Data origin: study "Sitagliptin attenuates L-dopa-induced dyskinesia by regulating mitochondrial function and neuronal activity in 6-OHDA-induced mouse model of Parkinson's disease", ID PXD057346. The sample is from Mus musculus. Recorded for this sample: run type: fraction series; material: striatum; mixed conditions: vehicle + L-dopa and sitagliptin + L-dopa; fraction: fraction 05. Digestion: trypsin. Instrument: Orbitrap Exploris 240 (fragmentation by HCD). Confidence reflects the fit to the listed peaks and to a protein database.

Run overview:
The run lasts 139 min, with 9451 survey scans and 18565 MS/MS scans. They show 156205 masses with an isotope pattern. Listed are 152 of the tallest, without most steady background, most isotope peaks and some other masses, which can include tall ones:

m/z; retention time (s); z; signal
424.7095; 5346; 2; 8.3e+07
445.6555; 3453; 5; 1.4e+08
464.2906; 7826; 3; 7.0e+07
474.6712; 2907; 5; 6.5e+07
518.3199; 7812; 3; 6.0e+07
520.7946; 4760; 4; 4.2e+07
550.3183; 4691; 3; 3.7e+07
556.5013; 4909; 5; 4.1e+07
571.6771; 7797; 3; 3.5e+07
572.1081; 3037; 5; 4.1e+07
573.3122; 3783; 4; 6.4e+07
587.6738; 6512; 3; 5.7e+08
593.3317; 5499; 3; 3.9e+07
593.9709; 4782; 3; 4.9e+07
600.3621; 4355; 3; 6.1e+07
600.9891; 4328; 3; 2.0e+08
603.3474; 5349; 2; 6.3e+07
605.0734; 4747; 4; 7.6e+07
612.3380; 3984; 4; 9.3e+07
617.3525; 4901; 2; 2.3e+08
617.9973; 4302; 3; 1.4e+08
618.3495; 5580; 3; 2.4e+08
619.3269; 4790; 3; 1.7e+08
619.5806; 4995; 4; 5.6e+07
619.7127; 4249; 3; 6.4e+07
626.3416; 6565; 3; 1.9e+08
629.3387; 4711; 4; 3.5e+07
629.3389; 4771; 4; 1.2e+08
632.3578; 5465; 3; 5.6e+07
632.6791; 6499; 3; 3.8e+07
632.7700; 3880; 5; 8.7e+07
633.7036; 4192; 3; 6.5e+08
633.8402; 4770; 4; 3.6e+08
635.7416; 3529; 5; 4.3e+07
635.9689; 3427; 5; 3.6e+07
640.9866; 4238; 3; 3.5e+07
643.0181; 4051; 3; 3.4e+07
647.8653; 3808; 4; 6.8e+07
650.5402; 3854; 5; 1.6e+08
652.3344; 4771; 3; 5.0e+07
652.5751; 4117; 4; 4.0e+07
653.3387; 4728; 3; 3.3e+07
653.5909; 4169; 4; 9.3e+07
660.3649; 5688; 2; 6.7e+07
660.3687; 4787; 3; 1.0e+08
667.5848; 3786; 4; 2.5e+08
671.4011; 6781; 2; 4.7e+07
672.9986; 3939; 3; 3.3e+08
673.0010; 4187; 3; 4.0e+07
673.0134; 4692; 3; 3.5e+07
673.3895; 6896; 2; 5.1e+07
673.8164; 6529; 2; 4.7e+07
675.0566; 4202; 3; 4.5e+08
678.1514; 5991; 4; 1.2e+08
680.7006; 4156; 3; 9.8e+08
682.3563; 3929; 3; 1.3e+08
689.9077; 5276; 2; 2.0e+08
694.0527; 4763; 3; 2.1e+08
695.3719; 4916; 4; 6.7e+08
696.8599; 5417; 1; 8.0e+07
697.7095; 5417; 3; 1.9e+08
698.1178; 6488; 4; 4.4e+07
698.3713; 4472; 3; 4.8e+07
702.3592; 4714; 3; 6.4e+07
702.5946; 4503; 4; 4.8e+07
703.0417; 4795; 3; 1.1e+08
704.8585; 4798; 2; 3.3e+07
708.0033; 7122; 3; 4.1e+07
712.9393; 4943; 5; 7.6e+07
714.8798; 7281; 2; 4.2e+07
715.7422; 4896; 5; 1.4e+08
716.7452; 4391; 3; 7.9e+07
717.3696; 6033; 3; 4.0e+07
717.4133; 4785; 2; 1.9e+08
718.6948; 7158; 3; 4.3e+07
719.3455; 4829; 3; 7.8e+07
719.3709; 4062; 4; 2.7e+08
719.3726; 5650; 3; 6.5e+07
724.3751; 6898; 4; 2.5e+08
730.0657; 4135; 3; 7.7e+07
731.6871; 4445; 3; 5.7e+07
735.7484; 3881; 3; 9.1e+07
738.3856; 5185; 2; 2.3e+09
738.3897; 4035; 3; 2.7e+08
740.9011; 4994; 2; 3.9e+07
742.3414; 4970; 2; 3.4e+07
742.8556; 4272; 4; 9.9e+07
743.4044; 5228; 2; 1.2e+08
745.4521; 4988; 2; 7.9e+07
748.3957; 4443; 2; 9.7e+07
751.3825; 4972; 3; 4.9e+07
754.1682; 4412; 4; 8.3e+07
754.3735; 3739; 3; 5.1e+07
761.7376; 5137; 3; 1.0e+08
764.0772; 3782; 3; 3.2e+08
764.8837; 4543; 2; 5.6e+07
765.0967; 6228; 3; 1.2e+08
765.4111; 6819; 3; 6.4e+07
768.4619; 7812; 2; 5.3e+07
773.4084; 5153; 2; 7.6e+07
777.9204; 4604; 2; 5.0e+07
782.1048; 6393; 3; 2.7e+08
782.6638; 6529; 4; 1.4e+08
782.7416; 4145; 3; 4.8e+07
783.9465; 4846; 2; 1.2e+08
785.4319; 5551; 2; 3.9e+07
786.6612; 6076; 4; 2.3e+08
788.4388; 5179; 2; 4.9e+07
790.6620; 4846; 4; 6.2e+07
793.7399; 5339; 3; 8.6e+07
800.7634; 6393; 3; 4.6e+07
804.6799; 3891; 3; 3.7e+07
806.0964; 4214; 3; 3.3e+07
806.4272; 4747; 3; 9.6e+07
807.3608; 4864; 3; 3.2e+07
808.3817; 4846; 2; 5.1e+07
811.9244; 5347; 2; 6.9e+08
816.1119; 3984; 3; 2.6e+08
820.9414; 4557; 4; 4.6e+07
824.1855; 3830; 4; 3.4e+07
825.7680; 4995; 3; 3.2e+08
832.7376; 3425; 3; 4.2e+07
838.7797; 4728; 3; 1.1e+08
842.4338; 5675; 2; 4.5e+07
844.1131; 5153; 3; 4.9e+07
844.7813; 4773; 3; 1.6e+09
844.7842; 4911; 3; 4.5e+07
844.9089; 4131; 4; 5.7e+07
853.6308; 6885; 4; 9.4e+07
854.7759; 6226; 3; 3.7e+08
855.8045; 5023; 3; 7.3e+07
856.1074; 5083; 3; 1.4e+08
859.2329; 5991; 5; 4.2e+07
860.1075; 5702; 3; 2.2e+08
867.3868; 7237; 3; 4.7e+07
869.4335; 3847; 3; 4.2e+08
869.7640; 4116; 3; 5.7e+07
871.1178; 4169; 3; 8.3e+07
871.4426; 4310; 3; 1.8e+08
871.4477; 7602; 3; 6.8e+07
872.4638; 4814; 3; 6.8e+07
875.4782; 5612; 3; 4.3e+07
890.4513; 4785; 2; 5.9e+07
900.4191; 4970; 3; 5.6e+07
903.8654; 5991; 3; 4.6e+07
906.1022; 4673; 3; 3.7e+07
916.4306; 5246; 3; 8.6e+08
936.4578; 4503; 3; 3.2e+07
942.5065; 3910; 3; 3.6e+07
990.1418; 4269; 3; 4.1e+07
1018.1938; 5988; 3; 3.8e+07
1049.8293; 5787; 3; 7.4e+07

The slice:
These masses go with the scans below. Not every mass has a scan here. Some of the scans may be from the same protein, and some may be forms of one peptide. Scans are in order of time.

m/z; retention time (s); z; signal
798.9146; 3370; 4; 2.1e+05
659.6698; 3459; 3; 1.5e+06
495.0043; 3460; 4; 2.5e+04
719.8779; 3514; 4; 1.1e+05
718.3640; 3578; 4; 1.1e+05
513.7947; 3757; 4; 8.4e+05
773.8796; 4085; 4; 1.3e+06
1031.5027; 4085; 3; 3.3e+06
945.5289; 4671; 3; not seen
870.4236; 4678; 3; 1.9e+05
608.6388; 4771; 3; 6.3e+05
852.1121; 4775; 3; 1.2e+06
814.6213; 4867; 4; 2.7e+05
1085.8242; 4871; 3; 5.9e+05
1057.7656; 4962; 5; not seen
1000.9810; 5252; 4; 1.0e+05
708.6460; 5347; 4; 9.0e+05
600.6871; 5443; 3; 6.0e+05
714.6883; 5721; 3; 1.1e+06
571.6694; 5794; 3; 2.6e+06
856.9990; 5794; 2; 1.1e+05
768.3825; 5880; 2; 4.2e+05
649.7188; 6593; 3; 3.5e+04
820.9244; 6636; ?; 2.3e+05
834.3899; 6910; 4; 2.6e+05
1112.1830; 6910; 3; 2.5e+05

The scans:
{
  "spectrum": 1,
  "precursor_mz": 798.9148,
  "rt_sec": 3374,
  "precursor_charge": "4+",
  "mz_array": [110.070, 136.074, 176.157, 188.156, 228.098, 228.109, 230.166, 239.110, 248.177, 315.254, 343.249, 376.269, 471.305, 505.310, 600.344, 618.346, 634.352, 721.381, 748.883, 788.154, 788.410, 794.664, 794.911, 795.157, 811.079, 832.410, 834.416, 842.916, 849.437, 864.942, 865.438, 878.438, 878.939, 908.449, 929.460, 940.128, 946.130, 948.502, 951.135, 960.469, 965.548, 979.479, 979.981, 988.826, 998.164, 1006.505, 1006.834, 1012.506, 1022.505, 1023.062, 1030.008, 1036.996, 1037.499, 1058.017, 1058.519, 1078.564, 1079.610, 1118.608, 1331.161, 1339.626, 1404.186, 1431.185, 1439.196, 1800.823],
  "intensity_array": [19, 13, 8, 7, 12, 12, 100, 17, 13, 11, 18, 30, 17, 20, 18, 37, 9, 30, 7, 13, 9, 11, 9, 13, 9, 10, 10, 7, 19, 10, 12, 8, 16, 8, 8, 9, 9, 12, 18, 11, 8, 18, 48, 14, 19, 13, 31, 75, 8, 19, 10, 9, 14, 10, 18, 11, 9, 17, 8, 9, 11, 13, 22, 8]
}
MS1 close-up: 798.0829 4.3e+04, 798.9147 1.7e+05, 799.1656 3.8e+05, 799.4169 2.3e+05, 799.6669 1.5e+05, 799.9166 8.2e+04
Fragment matches:
y1 +K(tmt): 376.269
y2 +E: 505.310
y3 +E: 634.352
y4 +S: 721.381
y5 +Q: 849.437
y6 +V: 948.502
y8 +GI: 1118.608
y15(2+): 979.479
y16(2+) +D: 1036.996
b1 +(tmt)-L: 343.249
b2 +Q: 471.305
b3 +E: 600.344
b6(2+) +YK(tmt)D: 618.346
b8(2+) +TC(cam): 748.883
b10(2+) +ST: 842.916
b11(2+) +A: 878.438
y5-NH3: 832.410
b14-NH3(2+): 1058.017
a1: 315.254
prec-NH3(4+): 794.664
imm. Y: 136.074
intact tag: 230.166
prec-NH3(4+) M+1: 794.911
prec-NH3(4+) M+2: 795.157
b11(2+) M+1: 878.939
y16(2+) M+1: 1037.499
b14-NH3(2+) M+1: 1058.519
Possible peptides:
1. (tmt)-LQEYK(tmt)DTC(cam)STAYRGIVQSEEK(tmt), probability 0.99

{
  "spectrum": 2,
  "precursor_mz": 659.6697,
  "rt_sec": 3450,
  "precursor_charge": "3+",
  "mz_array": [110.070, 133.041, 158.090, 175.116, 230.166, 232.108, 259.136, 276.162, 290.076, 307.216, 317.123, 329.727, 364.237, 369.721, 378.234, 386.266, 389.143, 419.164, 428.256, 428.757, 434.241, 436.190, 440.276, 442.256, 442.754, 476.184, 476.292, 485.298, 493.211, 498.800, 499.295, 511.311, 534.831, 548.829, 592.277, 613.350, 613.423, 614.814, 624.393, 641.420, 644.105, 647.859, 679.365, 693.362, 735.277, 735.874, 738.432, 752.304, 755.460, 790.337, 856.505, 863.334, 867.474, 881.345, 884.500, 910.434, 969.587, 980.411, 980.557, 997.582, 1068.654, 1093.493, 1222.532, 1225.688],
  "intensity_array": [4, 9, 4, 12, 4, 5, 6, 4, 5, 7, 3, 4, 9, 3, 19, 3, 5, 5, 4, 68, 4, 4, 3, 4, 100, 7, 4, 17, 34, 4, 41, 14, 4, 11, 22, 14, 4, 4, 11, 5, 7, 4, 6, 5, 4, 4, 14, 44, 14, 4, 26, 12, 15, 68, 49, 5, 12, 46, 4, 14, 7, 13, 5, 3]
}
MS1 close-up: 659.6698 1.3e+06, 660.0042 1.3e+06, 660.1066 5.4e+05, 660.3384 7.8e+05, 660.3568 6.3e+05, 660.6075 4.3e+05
Fragment matches:
y1 +R: 175.116
y2 +T: 276.162
y3 +C(cam): 436.190
y4 +G: 493.211
y5 +V: 592.277
y6 +C(cam): 752.304
y7 +E: 881.345
y8 +V: 980.411
y9 +L: 1093.493
y10 +E: 1222.532
b1 +(tmt)-R: 386.266
b4 +AAL: 641.420
b5 +N: 755.460
b5(2+): 378.234
b6 +E: 884.500
b6(2+): 442.754
b7 +L: 997.582
b7(2+): 499.295
b8(2+) +V: 548.829
b9 +E: 1225.688
b9(2+): 613.350
b10(2+) +C(cam): 693.362
y1-NH3: 158.090
y2-NH3: 259.136
y3-NH3: 419.164
y4-NH3: 476.184
y6-NH3: 735.277
y7-H2O: 863.334
b2-NH3: 440.276
b3-NH3: 511.311
b4-NH3: 624.393
b5-NH3: 738.432
b5-NH3(2+): 369.721
b6-NH3: 867.474
b6-NH3(2+): 434.241
b7-NH3: 980.557
a4: 613.423
a6: 856.505
a7: 969.587
internal EC(cam): 290.076
internal C(cam)VG: 317.123
internal VEC(cam): 389.143
imm. C(cam): 133.041
intact tag: 230.166
Possible peptides:
1. (tmt)-RAALNELVEC(cam)VGC(cam)TR, probability 0.99

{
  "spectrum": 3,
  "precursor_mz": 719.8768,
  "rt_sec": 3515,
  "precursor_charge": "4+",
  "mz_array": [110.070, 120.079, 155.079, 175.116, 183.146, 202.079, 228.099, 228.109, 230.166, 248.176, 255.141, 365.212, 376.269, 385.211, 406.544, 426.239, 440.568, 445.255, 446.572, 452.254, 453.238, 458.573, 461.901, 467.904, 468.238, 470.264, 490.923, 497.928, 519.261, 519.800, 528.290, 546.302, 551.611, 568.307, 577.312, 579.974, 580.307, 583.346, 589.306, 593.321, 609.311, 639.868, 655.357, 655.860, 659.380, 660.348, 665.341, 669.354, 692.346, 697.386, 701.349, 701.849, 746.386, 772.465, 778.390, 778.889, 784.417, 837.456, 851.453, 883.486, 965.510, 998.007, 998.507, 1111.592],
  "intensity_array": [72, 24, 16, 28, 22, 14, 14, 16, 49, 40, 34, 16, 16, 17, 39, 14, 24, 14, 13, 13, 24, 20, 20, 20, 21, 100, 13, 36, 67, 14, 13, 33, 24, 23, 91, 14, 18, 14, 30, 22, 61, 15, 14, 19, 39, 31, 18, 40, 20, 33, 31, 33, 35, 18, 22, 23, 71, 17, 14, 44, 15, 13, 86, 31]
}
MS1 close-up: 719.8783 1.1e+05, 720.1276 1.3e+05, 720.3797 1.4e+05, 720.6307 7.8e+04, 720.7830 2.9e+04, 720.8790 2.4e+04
Fragment matches:
y1 +R: 175.116
y4 +PTP: 470.264
y5 +I: 583.346
y6 +N: 697.386
y7 +S: 784.417
y8 +V: 883.486
y9 +D: 998.507
y10 +I: 1111.592
b7(2+): 609.311
b7(3+): 406.544
b9(2+) +PS: 701.349
b9(3+): 467.904
b11(2+) +PG: 778.390
b11(3+): 519.261
b12(3+) +P: 551.611
b13(3+) +L: 589.306
b15(3+) +ID: 665.341
y2-NH3: 255.141
y4-H2O: 452.254
y4-NH3: 453.238
b9-H2O(2+): 692.346
internal PG: 155.079
internal SN: 202.079
internal PGPL: 365.212
internal PGPLID: 593.321
imm. H: 110.070
intact tag: 230.166
b9(3+) M+1: 468.238
b9(2+) M+1: 701.849
b11(2+) M+1: 778.889
Possible peptides:
1. (tmt)-M(ox)SSHGK(tmt)DPSPGPLIDVSNIPTPR, probability 0.99

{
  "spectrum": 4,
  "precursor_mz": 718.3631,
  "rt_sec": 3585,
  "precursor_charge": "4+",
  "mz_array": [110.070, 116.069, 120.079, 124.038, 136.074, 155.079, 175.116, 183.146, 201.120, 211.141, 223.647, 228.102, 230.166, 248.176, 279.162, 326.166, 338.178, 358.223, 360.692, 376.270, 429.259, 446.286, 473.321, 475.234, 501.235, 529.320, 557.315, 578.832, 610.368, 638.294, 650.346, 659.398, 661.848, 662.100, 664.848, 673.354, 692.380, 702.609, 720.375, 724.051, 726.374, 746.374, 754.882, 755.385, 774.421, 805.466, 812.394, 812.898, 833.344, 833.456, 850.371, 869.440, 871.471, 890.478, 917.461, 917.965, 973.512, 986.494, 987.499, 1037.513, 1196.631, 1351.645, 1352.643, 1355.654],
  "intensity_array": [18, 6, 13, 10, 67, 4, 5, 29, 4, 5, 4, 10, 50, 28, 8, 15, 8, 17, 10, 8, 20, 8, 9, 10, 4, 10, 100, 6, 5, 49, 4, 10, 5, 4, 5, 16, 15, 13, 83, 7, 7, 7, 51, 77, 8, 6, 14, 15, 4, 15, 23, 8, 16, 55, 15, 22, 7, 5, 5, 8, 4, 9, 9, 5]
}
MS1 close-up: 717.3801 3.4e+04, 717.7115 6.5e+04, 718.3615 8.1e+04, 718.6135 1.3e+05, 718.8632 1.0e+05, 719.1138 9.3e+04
Fragment matches:
y2 +RY: 338.178
y3 +Y: 501.235
y4 +H: 638.294
y6 +PD: 850.371
y9(2+) +PFK(tmt): 726.374
y10(2+) +G: 754.882
y11(2+) +N(deam): 812.394
y13(2+) +PI: 917.461
b1 +(tmt)-Q: 358.223
b2 +A: 429.259
b3 +Q: 557.315
b4 +Y: 720.375
b5 +L: 833.456
b6 +G: 890.478
b7 +M(ox): 1037.513
y6-NH3: 833.344
y10-NH3(2+): 746.374
b7-CH4SO: 973.512
a3: 529.320
a4: 692.380
a5: 805.466
internal GP: 155.079
internal PI-CO: 183.146
internal PI: 211.141
internal PIN(deam): 326.166
internal GPFK(tmt): 659.398
imm. H: 110.070
imm. F: 120.079
imm. Y: 136.074
intact tag: 230.166
y10(2+) M+1: 755.385
y11(2+) M+1: 812.898
y13(2+) M+1: 917.965
Possible peptides:
1. (tmt)-QAQYLGM(ox)PIN(deam)GPFK(tmt)PDHYRY, probability 0.40
2. another sequence or form, probability 0.60

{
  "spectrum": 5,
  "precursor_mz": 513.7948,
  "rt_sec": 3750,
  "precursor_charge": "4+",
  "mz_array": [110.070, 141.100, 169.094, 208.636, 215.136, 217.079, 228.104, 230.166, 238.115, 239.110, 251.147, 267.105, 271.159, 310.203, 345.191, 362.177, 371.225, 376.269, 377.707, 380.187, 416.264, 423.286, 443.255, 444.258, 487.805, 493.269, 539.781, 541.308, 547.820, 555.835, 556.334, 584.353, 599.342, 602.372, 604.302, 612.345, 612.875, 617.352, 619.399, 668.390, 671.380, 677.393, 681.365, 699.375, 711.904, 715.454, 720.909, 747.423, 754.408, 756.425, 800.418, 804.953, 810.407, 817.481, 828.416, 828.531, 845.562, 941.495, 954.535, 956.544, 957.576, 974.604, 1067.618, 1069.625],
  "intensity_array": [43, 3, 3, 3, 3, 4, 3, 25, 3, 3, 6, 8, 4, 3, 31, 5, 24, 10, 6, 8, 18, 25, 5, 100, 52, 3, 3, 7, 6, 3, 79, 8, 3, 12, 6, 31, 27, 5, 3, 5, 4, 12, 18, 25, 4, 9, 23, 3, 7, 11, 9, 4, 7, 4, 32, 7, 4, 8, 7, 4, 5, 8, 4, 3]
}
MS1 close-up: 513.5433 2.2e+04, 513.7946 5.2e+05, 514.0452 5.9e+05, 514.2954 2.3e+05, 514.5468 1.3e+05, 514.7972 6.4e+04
Fragment matches:
y1 +K(tmt): 376.269
y3 +SR: 619.399
y3(2+): 310.203
y5 +LL: 845.562
y5(2+): 423.286
y6 +E: 974.604
y6(2+): 487.805
y7(2+) +H: 556.334
y7(3+): 371.225
y8(2+) +L: 612.875
y9(2+) +E: 677.393
y10(2+) +S: 720.909
y11(2+) +A: 756.425
y12(2+) +P: 804.953
b1 +(tmt)-D: 345.191
b2 +V: 444.258
b3 +P: 541.308
b4 +A: 612.345
b5 +S: 699.375
b6 +E: 828.416
b7 +L: 941.495
b8(2+) +H: 539.781
b9(2+) +E: 604.302
y3-NH3: 602.372
y4-NH3: 715.454
y5-NH3: 828.531
y6-NH3: 957.576
y7-NH3(2+): 547.820
y9-H2O(2+): 668.390
y10-H2O(2+): 711.904
y11-H2O(2+): 747.423
b5-H2O: 681.365
b6-H2O: 810.407
a2: 416.264
a4: 584.353
a5: 671.380
a6: 800.418
internal PA-CO: 141.100
internal PA: 169.094
internal SE: 217.079
internal HE-CO: 239.110
internal LH: 251.147
internal HE: 267.105
internal ELH-H2O: 362.177
internal ELH: 380.187
internal LHEL: 493.269
imm. H: 110.070
intact tag: 230.166
Possible peptides:
1. (tmt)-DVPASELHELLSRK(tmt), probability 0.99

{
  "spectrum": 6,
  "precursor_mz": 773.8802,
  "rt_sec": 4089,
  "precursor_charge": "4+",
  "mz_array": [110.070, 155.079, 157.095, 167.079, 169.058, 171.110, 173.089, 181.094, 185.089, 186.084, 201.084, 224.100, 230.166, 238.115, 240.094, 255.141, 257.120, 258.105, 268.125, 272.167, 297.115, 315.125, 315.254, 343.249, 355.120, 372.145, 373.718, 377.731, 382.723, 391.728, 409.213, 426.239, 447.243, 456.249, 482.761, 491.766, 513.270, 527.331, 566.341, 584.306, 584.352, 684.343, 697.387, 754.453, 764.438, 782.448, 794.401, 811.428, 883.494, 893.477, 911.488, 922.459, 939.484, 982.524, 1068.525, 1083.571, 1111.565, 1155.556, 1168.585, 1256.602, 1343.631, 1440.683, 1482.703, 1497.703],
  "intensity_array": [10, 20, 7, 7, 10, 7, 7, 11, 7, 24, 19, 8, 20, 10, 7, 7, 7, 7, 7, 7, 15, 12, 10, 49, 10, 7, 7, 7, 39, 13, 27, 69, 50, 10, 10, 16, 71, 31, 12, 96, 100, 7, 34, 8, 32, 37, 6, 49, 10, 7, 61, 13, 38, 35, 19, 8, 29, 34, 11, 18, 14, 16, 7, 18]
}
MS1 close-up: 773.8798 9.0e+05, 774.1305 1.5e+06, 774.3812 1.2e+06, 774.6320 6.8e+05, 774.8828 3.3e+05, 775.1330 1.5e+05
Fragment matches:
y2 +PR: 272.167
y4 +PG: 426.239
y5 +S: 513.270
y6 +A: 584.306
y7 +L: 697.387
y8 +N: 811.428
y9 +Q: 939.484
y10 +E: 1068.525
y11 +S: 1155.556
y12 +T: 1256.602
y13 +S: 1343.631
y14 +P: 1440.683
y15 +G: 1497.703
b1 +(tmt)-L: 343.249
b3 +PS: 527.331
b4 +G: 584.352
b6 +PT: 782.448
b7 +E: 911.488
b8 +A: 982.524
b9 +E: 1111.565
b10 +G: 1168.585
b13 +QAD: 1482.703
y2-NH3: 255.141
y4-NH3: 409.213
y8-NH3: 794.401
y9-NH3: 922.459
b4-H2O: 566.341
b6-H2O: 764.438
b7-H2O: 893.477
a1: 315.254
a6: 754.453
a7: 883.494
a9: 1083.571
internal GP: 155.079
internal PS-CO: 157.095
internal PS-H2O: 167.079
internal LG: 171.110
internal EA-CO: 173.089
internal PS: 185.089
internal GQ: 186.084
internal EA: 201.084
internal EQ-H2O: 240.094
internal GQA: 257.120
internal EQ: 258.105
internal EGQ-H2O: 297.115
internal EGQ: 315.125
internal EQN: 372.145
intact tag: 230.166
Possible peptides:
1. (tmt)-LPSGPTEAEGQADLGPSTSEQNLASPGPR, probability 0.99

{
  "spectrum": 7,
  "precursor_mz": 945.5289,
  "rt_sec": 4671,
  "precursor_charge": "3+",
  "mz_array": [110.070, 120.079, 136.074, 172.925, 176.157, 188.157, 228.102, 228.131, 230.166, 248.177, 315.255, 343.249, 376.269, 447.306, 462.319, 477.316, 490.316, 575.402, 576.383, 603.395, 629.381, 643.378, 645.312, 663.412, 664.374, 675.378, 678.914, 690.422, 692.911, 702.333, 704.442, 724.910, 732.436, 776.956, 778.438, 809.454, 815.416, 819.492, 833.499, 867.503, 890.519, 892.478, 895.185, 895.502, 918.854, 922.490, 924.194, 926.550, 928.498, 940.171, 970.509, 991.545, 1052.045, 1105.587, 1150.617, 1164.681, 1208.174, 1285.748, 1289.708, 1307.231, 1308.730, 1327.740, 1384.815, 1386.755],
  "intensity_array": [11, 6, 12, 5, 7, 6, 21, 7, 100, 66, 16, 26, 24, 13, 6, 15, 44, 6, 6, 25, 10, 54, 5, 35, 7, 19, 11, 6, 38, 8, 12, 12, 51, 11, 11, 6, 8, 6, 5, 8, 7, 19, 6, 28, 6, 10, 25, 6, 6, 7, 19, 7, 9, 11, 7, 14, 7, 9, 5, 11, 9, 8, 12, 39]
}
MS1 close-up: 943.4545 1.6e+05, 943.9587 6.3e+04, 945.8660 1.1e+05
Fragment matches:
y1 +K(tmt): 376.269
y2 +T: 477.316
y3 +V: 576.383
y4 +S: 663.412
y5 +D: 778.438
y6 +N: 892.478
y7 +V: 991.545
y8 +N: 1105.587
y10 +AI: 1289.708
y11 +P: 1386.755
b8(2+): 675.378
b9(2+) +V: 724.910
b4-CH4SO: 645.312
b5-CH4SO: 702.333
b6-CH4SO: 815.416
b7-CH4SO: 928.498
b8-CH4SO: 1285.748
b9-CH4SO: 1384.815
prec-CH4SO(3+): 924.194
intact tag: 230.166
Possible peptides:
1. (tmt)-M(ox)MSNGILK(tmt)VPAINVNDSVTK(tmt), probability 0.85
2. (tmt)-MM(ox)SNGILK(tmt)VPAINVNDSVTK(tmt), probability 0.15

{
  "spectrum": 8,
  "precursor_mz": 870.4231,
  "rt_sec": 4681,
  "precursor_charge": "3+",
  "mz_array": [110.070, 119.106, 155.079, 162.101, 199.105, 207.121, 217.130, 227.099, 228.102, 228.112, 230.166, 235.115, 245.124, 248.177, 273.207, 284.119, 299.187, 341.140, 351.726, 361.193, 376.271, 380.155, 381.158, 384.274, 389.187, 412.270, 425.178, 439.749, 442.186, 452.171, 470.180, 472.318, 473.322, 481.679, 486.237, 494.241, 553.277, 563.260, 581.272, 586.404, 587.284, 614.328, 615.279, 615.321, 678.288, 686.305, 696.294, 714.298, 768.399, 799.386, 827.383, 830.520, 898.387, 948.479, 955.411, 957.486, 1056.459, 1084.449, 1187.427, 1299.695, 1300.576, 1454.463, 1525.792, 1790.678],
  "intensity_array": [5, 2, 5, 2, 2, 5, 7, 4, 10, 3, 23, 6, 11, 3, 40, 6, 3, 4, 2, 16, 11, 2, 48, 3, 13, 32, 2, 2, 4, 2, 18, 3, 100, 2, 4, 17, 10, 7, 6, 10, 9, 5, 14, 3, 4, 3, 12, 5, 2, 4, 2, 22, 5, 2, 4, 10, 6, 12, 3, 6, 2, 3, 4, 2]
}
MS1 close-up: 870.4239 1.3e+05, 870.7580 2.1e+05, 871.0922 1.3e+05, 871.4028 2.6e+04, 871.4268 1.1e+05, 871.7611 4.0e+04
Fragment matches:
y1 +K(tmt): 376.271
y2 +P: 473.322
y3 +I: 586.404
y5 +PF: 830.520
y10: 1299.695
y12 +PE: 1525.792
y16(2+): 957.486
b1 +(tmt)-C(triox): 381.158
b2 +L: 494.241
b3 +S: 581.272
b4 +D: 696.294
y16-H2O(2+): 948.479
b3-H2O: 563.260
b4-H2O: 678.288
a3: 553.277
internal PG: 155.079
internal PE-CO: 199.105
internal PH-CO: 207.121
internal PF-CO: 217.130
internal PE: 227.099
internal PH: 235.115
internal PF: 245.124
internal EPG: 284.119
internal PGEG: 341.140
internal PGPH: 389.187
internal PGEGE: 470.180
internal PGPHP: 486.237
internal PGPHPE: 615.279
imm. H: 110.070
intact tag: 230.166
Possible peptides:
1. (tmt)-C(triox)LSDPGPHPEPGEGEPFIPK(tmt), probability 0.90

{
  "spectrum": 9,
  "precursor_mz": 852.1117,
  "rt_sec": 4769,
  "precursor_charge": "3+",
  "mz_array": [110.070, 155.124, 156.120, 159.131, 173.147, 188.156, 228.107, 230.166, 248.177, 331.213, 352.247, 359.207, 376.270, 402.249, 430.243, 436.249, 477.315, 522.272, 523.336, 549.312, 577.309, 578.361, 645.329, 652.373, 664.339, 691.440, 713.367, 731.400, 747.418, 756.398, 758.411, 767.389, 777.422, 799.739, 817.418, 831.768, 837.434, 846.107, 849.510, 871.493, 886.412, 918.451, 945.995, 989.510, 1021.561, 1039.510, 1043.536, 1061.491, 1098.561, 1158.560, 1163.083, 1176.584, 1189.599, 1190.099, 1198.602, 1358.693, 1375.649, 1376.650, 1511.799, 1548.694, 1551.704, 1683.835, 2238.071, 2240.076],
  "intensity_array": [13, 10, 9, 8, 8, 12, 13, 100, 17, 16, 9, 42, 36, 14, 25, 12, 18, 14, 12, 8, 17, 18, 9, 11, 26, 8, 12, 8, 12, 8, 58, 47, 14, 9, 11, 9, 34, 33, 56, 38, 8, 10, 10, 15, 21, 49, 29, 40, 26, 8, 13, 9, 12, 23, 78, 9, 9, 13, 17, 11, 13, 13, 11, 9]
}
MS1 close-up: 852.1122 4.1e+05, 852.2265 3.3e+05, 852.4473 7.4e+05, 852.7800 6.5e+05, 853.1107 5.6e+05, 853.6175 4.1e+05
Fragment matches: none made
Possible peptides: not identified

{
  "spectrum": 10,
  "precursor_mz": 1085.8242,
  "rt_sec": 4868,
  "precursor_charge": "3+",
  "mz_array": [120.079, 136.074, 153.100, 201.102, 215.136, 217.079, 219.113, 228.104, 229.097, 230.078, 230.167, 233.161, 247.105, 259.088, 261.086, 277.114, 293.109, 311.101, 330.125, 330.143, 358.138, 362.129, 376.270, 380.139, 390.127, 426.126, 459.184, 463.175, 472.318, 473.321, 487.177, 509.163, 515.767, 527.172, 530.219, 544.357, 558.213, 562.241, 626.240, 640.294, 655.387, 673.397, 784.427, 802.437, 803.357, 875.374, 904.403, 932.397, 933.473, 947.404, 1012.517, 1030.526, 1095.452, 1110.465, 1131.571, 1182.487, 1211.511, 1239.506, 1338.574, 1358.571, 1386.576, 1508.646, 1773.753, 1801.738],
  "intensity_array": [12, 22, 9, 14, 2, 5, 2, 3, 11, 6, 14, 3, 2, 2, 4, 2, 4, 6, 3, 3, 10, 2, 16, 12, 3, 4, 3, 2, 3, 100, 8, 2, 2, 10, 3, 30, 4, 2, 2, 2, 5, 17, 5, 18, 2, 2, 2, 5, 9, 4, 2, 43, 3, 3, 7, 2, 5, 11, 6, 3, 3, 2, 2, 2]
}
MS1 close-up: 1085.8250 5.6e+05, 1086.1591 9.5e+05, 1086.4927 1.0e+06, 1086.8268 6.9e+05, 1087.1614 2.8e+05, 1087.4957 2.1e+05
Fragment matches:
y1 +K(tmt): 376.270
y2 +P: 473.321
y3 +A: 544.357
y4 +E: 673.397
y5 +E: 802.437
y6 +M: 933.473
y7 +P: 1030.526
y7(2+): 515.767
y8 +T: 1131.571
b2 +TD: 217.079
b3 +Y: 380.139
b4 +M(ox): 527.172
b5 +V: 626.240
y4-H2O: 655.387
y5-H2O: 784.427
y7-H2O: 1012.517
b3-H2O: 362.129
b4-CH4SO: 463.175
b4-H2O: 509.163
b5-CH4SO: 562.241
b14-CH4SO: 1508.646
internal PM-CO: 201.102
internal LT: 215.136
internal M(ox)V-CO: 219.113
internal PM: 229.097
internal M(ox)V: 247.105
internal EE: 259.088
internal ME: 261.086
internal EF: 277.114
internal EY: 293.109
internal YM(ox): 311.101
internal AEE: 330.125
internal TPM: 330.143
internal PME: 358.138
internal MEE: 390.127
internal DYM(ox): 426.126
internal TPME: 459.184
internal PMEE: 487.177
internal PMEEA: 558.213
imm. F: 120.079
imm. Y: 136.074
intact tag: 230.167
Possible peptides:
1. TDYM(ox)VGSYGPRAEEYEFLTPMEEAPK(tmt), probability 0.90

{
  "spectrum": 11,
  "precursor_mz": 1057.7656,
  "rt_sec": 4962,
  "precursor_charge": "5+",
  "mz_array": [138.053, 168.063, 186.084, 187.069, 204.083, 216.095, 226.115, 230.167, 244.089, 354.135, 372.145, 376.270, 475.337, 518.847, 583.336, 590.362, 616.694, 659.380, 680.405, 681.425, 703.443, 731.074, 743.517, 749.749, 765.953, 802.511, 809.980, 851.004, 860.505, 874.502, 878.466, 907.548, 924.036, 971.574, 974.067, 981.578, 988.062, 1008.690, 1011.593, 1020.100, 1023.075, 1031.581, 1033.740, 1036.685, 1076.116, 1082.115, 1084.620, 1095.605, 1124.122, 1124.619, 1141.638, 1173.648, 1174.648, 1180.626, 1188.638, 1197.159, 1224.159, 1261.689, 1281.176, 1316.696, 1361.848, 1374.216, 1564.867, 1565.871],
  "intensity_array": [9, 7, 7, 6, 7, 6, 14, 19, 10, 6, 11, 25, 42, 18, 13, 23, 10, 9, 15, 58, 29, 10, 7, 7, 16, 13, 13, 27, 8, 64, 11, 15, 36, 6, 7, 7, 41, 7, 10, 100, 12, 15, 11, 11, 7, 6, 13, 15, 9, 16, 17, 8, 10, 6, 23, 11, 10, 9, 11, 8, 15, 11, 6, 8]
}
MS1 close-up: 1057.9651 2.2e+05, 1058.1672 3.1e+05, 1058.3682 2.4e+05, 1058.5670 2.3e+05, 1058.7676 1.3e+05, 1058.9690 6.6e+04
Fragment matches:
y1 +K(tmt): 376.270
y2 +V: 475.337
y3 +D: 590.362
y4 +L: 703.443
y5 +V: 802.511
y8 +DQQ: 1173.648
y9(2+) +K(tmt): 765.953
y11(2+) +GL: 851.004
y12(2+) +L: 907.548
y13(2+) +Q: 971.574
y14(2+) +P: 1020.100
y14(3+): 680.405
y15(2+) +E: 1084.620
y16(2+) +N: 1141.638
b2 +(tmt)-RK(tmt): 743.517
b5 +PPV: 1036.685
b5(2+): 518.847
b8 +PLD: 1361.848
b8(2+): 681.425
b10(2+) +WA: 809.980
b11(2+) +E: 874.502
b11(3+): 583.336
b12(2+) +V: 924.036
b13(2+) +Q: 988.062
b14(2+) +S: 1031.581
b15(2+) +Q: 1095.605
b16(2+) +G: 1124.122
b16(3+): 749.749
b17(2+) +E: 1188.638
b18(2+) +A: 1224.159
b19(2+) +N: 1281.176
b20(2+) +A: 1316.696
b21(2+) +D: 1374.216
y14-NH3(2+): 1011.593
y15-NH3(2+): 1076.116
y17-NH3(2+): 1197.159
b14-NH3(2+): 1023.075
a5: 1008.690
internal QG: 186.084
internal GE: 187.069
internal QS: 216.095
internal PQ: 226.115
internal DQ: 244.089
internal DQQ: 372.145
intact tag: 230.167
b16(2+) M+1: 1124.619
y8 M+1: 1174.648
Possible peptides:
1. (tmt)-RK(tmt)PPVPLDWAEVQSQGEANADQQNEPQLGLK(tmt)DQQVLDVK(tmt), probability 0.99

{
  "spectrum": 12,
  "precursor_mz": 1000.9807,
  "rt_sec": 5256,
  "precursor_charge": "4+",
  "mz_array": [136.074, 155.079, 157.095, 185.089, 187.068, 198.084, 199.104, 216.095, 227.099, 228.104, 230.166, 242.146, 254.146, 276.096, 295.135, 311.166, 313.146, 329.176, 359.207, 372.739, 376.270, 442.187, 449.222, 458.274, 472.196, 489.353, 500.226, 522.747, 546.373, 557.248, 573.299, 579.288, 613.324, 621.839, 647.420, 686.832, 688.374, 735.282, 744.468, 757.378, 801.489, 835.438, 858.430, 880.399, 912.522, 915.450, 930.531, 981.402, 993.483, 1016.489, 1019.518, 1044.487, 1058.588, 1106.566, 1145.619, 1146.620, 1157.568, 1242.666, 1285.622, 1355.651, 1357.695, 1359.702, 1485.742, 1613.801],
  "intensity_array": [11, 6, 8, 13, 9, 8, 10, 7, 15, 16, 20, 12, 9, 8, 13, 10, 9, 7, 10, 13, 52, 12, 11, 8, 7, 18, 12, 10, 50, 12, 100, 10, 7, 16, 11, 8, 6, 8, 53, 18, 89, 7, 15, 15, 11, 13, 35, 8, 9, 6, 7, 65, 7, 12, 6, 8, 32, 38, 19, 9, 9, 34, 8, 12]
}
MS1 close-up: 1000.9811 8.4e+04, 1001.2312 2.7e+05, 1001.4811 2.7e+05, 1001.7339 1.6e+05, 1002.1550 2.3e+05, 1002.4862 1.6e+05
Fragment matches:
y1 +K(tmt): 376.270
y2 +L: 489.353
y3 +G: 546.373
y4 +T: 647.420
y5 +P: 744.468
y5(2+): 372.739
y6 +G: 801.489
y7 +E: 930.531
y8 +Q: 1058.588
y9 +S: 1145.619
y10 +P: 1242.666
y10(2+): 621.839
y11 +D: 1357.695
b1 +(tmt)-E: 359.207
b2 +V: 458.274
b3 +D: 573.299
b5 +PS: 757.378
b6 +T: 858.430
b7 +G: 915.450
b8 +E: 1044.487
b9 +L: 1157.568
b10 +Q: 1285.622
b12 +SL: 1485.742
b13 +Q: 1613.801
y7-H2O: 912.522
y10-NH3(2+): 613.324
a8: 1016.489
internal GP: 155.079
internal PS-CO: 157.095
internal PS: 185.089
internal GE: 187.068
internal QS-H2O: 198.084
internal PT: 199.104
internal QS: 216.095
internal PE: 227.099
internal LQ: 242.146
internal QM(ox): 276.096
internal PSQ-H2O: 295.135
internal LQS-H2O: 311.166
internal PSQ: 313.146
internal LQS: 329.176
internal PSQE: 442.187
internal PSTGE: 472.196
internal PSSLD: 500.226
intact tag: 230.166
y9 M+1: 1146.620
Possible peptides:
1. (tmt)-EVDPSTGELQSLQM(ox)PESEGPSSLDPSQEGPTGLK(tmt), probability 0.99

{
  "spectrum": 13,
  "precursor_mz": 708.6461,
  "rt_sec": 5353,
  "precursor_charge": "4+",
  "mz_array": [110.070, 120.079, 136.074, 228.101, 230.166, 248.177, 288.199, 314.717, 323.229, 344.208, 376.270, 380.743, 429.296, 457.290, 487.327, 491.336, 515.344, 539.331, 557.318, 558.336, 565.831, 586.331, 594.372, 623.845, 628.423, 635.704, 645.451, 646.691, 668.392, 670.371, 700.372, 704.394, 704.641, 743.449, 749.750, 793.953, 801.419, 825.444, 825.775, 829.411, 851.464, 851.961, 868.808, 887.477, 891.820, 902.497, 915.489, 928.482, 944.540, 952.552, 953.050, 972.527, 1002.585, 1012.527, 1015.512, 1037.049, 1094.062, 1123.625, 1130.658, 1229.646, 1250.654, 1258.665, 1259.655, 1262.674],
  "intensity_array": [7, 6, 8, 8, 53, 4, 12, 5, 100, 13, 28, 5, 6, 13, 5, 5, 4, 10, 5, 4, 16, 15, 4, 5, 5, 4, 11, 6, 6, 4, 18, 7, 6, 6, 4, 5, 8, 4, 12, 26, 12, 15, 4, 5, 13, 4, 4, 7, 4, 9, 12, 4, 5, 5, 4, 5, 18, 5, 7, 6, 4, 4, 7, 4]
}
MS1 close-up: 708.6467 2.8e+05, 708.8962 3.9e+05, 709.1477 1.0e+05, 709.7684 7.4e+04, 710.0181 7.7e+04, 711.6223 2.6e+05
Fragment matches:
y1 +K(tmt): 376.270
y3 +LR: 645.451
y3(2+): 323.229
y4(2+) +D: 380.743
y7 +QLE: 1130.658
y7(2+): 565.831
y12(2+): 952.552
y13(3+) +V: 668.392
y15(2+) +NE: 1123.625
b1 +(tmt)-N: 344.208
b2 +I: 457.290
b3 +E: 586.331
b4 +N: 700.372
b5 +E: 829.411
b6 +V: 928.482
b7 +S: 1015.512
b9 +TL: 1229.646
b10(2+) +K(tmt): 793.953
b11(2+) +D: 851.464
b12(2+) +Q: 915.489
b15(2+) +LED: 1094.062
y2-NH3: 515.344
y3-NH3: 628.423
y3-NH3(2+): 314.717
y4-NH3: 743.449
y7-NH3(2+): 557.318
a2: 429.296
a3: 558.336
a5: 801.419
prec-NH3(4+): 704.394
intact tag: 230.166
prec-NH3(4+) M+1: 704.641
b11(2+) M+1: 851.961
y12(2+) M+1: 953.050
Possible peptides:
1. (tmt)-NIENEVSTLK(tmt)DQLEDLRK(tmt), probability 0.99

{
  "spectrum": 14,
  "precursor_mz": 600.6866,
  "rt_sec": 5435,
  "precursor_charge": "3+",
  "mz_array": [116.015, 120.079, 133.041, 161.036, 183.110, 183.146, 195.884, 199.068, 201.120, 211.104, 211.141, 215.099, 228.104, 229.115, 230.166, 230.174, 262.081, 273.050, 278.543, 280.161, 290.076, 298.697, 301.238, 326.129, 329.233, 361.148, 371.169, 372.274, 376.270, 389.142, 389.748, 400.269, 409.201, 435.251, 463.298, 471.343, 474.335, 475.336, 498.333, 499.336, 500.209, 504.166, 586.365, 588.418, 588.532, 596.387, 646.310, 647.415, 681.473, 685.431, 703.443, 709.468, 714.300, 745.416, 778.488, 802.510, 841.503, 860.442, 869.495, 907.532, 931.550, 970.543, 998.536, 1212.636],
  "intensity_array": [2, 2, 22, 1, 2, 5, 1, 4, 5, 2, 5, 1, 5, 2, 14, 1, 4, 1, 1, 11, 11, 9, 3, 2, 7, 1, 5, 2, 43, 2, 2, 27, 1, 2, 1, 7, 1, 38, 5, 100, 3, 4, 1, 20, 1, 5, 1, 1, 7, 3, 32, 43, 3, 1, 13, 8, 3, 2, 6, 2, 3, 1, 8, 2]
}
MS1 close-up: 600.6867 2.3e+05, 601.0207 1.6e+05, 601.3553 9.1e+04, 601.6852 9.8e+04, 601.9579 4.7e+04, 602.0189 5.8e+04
Fragment matches:
y1 +K(tmt): 376.270
y2 +V: 475.336
y3 +L: 588.418
y4 +D: 703.443
y5 +V: 802.510
y6 +E: 931.550
b1 +(tmt)-V: 329.233
b2 +A: 400.269
b3 +V: 499.336
b4 +P: 596.387
b5 +L: 709.468
b6 +C(cam): 869.495
b7 +E: 998.536
b9 +VD: 1212.636
y4-H2O: 685.431
a1: 301.238
a2: 372.274
a3: 471.343
a5: 681.473
a6: 841.503
a7: 970.543
internal PL-CO: 183.146
internal EV-CO: 201.120
internal EV-H2O: 211.104
internal PL: 211.141
internal VD: 215.099
internal EV: 229.115
internal C(cam)E-CO: 262.081
internal C(cam)E: 290.076
internal PLC(cam): 371.169
internal C(cam)EV: 389.142
internal PLC(cam)E: 500.209
internal C(cam)EVD: 504.166
internal PLC(cam)EVD: 714.300
imm. C(cam): 133.041
intact tag: 230.166
Possible peptides:
1. (tmt)-VAVPLC(cam)EVDLVK(tmt), probability 0.99

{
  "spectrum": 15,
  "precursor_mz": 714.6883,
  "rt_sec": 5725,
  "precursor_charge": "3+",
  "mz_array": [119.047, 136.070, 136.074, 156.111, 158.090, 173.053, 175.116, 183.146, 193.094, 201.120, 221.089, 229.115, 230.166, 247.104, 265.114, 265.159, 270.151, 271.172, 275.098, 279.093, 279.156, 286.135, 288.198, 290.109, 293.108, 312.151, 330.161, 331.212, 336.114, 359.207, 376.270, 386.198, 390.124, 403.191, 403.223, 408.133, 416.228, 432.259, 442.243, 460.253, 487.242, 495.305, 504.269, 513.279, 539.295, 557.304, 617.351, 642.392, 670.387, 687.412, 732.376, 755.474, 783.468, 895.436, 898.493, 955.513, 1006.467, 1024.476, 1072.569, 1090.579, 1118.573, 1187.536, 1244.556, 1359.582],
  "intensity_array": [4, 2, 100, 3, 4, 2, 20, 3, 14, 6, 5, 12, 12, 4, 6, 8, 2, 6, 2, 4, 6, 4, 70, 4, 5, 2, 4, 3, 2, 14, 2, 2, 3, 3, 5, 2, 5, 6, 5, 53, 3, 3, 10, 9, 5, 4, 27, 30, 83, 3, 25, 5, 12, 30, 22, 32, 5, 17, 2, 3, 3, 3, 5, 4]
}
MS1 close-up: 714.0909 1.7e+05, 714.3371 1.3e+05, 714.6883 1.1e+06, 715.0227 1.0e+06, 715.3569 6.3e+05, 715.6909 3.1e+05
Fragment matches:
y1 +R: 175.116
y2 +L: 288.198
y3 +D: 403.223
y4 +T: 504.269
y5 +I: 617.351
y6 +D: 732.376
y7 +Y: 895.436
y8 +E: 1024.476
y9 +Y: 1187.536
y10 +G: 1244.556
y11 +D: 1359.582
b1 +(tmt)-E: 359.207
b2 +T: 460.253
b3 +P: 557.304
b4 +I: 670.387
b5 +L: 783.468
b6 +D: 898.493
b7 +G: 955.513
b8 +Y: 1118.573
y1-NH3: 158.090
y2-NH3: 271.172
y3-NH3: 386.198
y4-NH3: 487.242
y8-H2O: 1006.467
b2-H2O: 442.243
b3-H2O: 539.295
a1: 331.212
a2: 432.259
a4: 642.392
a5: 755.474
a8: 1090.579
internal DG: 173.053
internal GY-CO: 193.094
internal LD-CO: 201.120
internal GY: 221.089
internal LD: 229.115
internal YE-CO: 265.114
internal YE-H2O: 275.098
internal YD: 279.093
internal LDG: 286.135
internal YE: 293.108
internal DIT-H2O: 312.151
internal DIT: 330.161
internal DGY: 336.114
internal EYD-H2O: 390.124
internal EYD: 408.133
imm. Y: 136.074
intact tag: 230.166
Possible peptides:
1. (tmt)-ETPILDGYEYDITDLR, probability 0.99

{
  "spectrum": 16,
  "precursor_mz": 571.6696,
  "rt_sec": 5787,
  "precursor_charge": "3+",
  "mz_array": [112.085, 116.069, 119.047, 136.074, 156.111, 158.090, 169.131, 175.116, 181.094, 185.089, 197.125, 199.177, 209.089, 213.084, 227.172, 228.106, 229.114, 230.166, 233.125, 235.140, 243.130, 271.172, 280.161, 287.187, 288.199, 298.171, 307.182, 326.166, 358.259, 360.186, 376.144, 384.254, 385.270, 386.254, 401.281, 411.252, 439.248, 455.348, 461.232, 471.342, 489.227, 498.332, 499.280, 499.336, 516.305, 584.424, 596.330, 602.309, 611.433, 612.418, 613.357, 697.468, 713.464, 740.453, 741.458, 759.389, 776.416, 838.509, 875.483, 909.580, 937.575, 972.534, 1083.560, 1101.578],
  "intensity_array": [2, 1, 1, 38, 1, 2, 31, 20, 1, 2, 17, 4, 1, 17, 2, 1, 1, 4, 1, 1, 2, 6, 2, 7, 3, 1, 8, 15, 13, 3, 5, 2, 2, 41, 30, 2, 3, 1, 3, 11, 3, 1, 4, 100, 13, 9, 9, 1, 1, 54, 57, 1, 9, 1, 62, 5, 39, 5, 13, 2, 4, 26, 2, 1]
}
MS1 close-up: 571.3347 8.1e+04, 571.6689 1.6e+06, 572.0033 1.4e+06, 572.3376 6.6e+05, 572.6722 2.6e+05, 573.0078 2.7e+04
Fragment matches:
y1 +R: 175.116
y2 +I: 288.199
y3 +I: 401.281
y4 +D: 516.305
y5 +P: 613.357
y5(2+): 307.182
y6 +Y: 776.416
y7 +V: 875.483
y8 +P: 972.534
y9 +E: 1101.578
b1 +(tmt)-G: 287.187
b2 +V: 386.254
b3 +L: 499.336
b4 +I: 612.418
b5 +E: 741.458
b6 +P: 838.509
b7 +V: 937.575
y1-NH3: 158.090
y2-NH3: 271.172
y3-NH3: 384.254
y4-NH3: 499.280
y5-NH3: 596.330
y6-NH3: 759.389
y9-H2O: 1083.560
a2: 358.259
a3: 471.342
a4: 584.424
a5: 713.464
a7: 909.580
internal PV-CO: 169.131
internal PD-CO: 185.089
internal PV: 197.125
internal LI-CO: 199.177
internal PD: 213.084
internal LI: 227.172
internal DI: 229.114
internal IE: 243.130
internal EPV: 326.166
internal PVY: 360.186
internal YPD: 376.144
internal IEPV: 439.248
internal EPVY: 489.227
imm. R-NH3: 112.085
imm. Y: 136.074
intact tag: 230.166
Possible peptides:
1. (tmt)-GVLIEPVYPDIIR, probability 0.99

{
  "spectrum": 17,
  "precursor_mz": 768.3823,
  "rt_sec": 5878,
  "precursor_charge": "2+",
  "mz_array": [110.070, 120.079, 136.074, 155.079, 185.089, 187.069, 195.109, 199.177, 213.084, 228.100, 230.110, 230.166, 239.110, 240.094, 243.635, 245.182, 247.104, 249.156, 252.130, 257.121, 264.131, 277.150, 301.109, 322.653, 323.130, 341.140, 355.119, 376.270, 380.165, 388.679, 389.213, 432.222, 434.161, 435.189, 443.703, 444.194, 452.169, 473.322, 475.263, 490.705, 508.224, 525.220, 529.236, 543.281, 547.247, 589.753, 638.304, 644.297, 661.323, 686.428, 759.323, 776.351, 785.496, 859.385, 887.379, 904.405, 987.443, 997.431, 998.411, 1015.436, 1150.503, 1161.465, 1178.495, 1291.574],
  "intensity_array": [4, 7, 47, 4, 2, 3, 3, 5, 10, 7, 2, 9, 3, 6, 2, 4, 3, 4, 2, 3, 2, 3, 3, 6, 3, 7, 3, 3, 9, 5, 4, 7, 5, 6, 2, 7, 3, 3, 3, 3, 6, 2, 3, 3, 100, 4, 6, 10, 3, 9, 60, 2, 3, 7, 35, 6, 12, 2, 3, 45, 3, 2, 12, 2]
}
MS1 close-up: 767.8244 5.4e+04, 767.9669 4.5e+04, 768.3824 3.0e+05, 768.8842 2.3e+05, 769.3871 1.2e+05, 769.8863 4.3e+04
Fragment matches:
y2 +IL: 245.182
b2 +(tmt)-SD: 432.222
b3 +D: 547.247
b4 +P: 644.297
b5 +D: 759.323
b6 +Q: 887.379
b7 +Q: 1015.436
b8 +Y: 1178.495
b9 +L: 1291.574
b3-H2O: 529.236
b7-H2O: 997.431
b7-NH3: 998.411
b8-NH3: 1161.465
a6: 859.385
a7: 987.443
a8: 1150.503
internal DP-CO: 185.089
internal DP: 213.084
internal YL-CO: 249.156
internal QQ: 257.121
internal YL: 277.150
internal PDQ: 341.140
imm. Y: 136.074
intact tag: 230.166
Possible peptides:
1. (tmt)-SDDPDQQYLIL, probability 0.99

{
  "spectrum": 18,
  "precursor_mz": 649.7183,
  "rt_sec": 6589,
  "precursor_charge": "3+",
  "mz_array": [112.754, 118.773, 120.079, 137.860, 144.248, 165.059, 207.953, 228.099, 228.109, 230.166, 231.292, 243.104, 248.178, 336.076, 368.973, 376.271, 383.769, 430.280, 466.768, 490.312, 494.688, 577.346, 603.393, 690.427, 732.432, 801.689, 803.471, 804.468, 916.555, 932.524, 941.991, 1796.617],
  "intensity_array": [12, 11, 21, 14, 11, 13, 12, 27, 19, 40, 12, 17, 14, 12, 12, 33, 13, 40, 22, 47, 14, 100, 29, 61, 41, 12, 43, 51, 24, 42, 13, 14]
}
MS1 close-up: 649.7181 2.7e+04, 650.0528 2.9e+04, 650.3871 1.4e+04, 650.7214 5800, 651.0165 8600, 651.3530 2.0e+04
Fragment matches:
y1 +K(tmt): 376.271
y2 +N: 490.312
y3 +I: 603.393
y4 +E: 732.432
y5 +A: 803.471
y6 +L: 916.555
b2 +(tmt)-SI: 430.280
b3 +F: 577.346
b4 +L: 690.427
b5 +N: 804.468
b6 +Q: 932.524
internal NQ: 243.104
imm. F: 120.079
intact tag: 230.166
Possible peptides:
1. (tmt)-SIFLNQVLAEINK(tmt), probability 0.99

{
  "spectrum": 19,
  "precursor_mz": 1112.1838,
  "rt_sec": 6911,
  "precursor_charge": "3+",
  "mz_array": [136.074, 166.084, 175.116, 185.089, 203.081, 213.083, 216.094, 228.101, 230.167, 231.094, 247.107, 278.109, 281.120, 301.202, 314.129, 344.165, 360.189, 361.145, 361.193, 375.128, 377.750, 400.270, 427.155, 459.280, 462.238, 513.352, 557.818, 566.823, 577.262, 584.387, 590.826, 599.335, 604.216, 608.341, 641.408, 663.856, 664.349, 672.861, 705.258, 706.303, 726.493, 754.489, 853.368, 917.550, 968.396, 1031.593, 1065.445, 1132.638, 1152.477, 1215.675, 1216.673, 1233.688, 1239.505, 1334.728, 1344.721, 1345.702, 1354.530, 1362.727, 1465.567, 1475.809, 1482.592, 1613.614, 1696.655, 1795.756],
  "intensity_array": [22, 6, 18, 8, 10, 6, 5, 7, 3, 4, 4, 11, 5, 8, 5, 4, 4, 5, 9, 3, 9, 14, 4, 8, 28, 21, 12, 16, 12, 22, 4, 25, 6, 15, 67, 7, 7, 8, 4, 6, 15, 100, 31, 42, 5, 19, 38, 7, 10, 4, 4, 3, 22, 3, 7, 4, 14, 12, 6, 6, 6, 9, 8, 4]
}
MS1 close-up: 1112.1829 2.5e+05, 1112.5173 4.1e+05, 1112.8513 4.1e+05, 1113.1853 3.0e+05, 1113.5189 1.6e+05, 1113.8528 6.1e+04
Fragment matches:
y1 +R: 175.116
y2 +W: 361.193
y3 +T: 462.238
y4 +D: 577.262
y5 +E: 706.303
y6 +F: 853.368
y7 +D: 968.396
y8 +P: 1065.445
y9 +S: 1152.477
y10 +S: 1239.505
y11 +D: 1354.530
y12 +Q: 1482.592
y13 +M: 1613.614
b1 +(tmt)-A: 301.202
b2 +V: 400.270
b3 +L: 513.352
b4 +A: 584.387
b5 +G: 641.408
b6 +I: 754.489
b7 +Y: 917.550
b8 +N: 1031.593
b9 +T: 1132.638
b10 +T: 1233.688
b11 +E: 1362.727
b12 +L: 1475.809
y2-NH3: 344.165
y12-NH3: 1465.567
y14-CH4SO: 1696.655
b10-H2O: 1215.675
b11-H2O: 1344.721
b11-NH3: 1345.702
a6: 726.493
a11: 1334.728
internal SP: 185.089
internal PD: 213.083
internal NT: 216.094
internal TE: 231.094
internal VM(ox): 247.107
internal YN: 278.109
internal LVM(ox): 360.189
internal MQD: 375.128
internal PDFED: 604.216
internal PDFEDT: 705.258
imm. Y: 136.074
intact tag: 230.167
b10-H2O M+1: 1216.673
Possible peptides:
1. (tmt)-AVLAGIYNTTELVM(ox)MQDSSPDFEDTWR, probability 0.90
2. (tmt)-AVLAGIYNTTELVMM(ox)QDSSPDFEDTWR, probability 0.05

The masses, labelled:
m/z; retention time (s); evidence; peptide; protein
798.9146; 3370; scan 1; (tmt)-LQEYK(tmt)DTC(cam)STAYRGIVQSEEK(tmt); Exoc4
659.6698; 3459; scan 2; (tmt)-RAALNELVEC(cam)VGC(cam)TR; Ppp2r5b
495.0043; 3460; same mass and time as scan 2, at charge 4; (tmt)-RAALNELVEC(cam)VGC(cam)TR; Ppp2r5b
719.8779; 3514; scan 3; (tmt)-M(ox)SSHGK(tmt)DPSPGPLIDVSNIPTPR; Exoc4
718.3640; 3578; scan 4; (tmt)-QAQYLGM(ox)PIN(deam)GPFK(tmt)PDHYRY (only a guess); Ahcy, if the peptide is right
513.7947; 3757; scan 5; (tmt)-DVPASELHELLSRK(tmt); Ppp2r5b
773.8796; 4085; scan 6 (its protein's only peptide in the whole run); (tmt)-LPSGPTEAEGQADLGPSTSEQNLASPGPR; C2cd4c (rests on one peptide)
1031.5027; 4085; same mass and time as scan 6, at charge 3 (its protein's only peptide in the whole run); (tmt)-LPSGPTEAEGQADLGPSTSEQNLASPGPR; C2cd4c (rests on one peptide)
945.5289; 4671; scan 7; (tmt)-M(ox)MSNGILK(tmt)VPAINVNDSVTK(tmt) (site uncertain); Ahcy
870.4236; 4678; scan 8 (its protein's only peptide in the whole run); (tmt)-C(triox)LSDPGPHPEPGEGEPFIPK(tmt); Slc9a1 (rests on one peptide)
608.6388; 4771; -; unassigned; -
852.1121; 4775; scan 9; unassigned; -
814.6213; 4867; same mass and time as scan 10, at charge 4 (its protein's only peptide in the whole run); TDYM(ox)VGSYGPRAEEYEFLTPMEEAPK(tmt); Arhgdia (rests on one peptide)
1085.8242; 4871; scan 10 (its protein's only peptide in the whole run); TDYM(ox)VGSYGPRAEEYEFLTPMEEAPK(tmt); Arhgdia (rests on one peptide)
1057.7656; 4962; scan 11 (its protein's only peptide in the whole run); (tmt)-RK(tmt)PPVPLDWAEVQSQGEANADQQNEPQLGLK(tmt)DQQVLDVK(tmt); Uba2 (rests on one peptide)
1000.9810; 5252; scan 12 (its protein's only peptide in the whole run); (tmt)-EVDPSTGELQSLQM(ox)PESEGPSSLDPSQEGPTGLK(tmt); Sqstm1 (rests on one peptide)
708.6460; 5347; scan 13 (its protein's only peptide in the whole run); (tmt)-NIENEVSTLK(tmt)DQLEDLRK(tmt); Rock1 (rests on one peptide)
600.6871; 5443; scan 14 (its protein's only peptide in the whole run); (tmt)-VAVPLC(cam)EVDLVK(tmt); Syt17 (rests on one peptide)
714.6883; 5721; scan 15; (tmt)-ETPILDGYEYDITDLR; Astn1
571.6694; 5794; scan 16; (tmt)-GVLIEPVYPDIIR; Ppp2r5b
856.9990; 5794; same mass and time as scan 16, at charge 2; (tmt)-GVLIEPVYPDIIR; Ppp2r5b
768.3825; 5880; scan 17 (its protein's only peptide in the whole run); (tmt)-SDDPDQQYLIL; Vps35 (rests on one peptide)
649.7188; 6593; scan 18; (tmt)-SIFLNQVLAEINK(tmt); Exoc4
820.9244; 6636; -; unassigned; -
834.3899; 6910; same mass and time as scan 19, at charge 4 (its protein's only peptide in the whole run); (tmt)-AVLAGIYNTTELVM(ox)MQDSSPDFEDTWR (site uncertain); Coq9 (rests on one peptide)
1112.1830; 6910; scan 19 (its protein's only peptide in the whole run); (tmt)-AVLAGIYNTTELVM(ox)MQDSSPDFEDTWR (site uncertain); Coq9 (rests on one peptide)

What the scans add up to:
- Scans 1, 3 and 18: 3 peptides of Exocyst complex component 4 (Exoc4, O35382). These scans cover residues 218-240, 535-547 and 613-633 of its 975 residues.
- Scans 2, 5 and 16: 3 peptides of Serine/threonine-protein phosphatase 2A 56 kDa regulatory subunit beta isoform (Ppp2r5b, Q6PD28). These scans cover residues 67-80 and 104-131 of its 497 residues.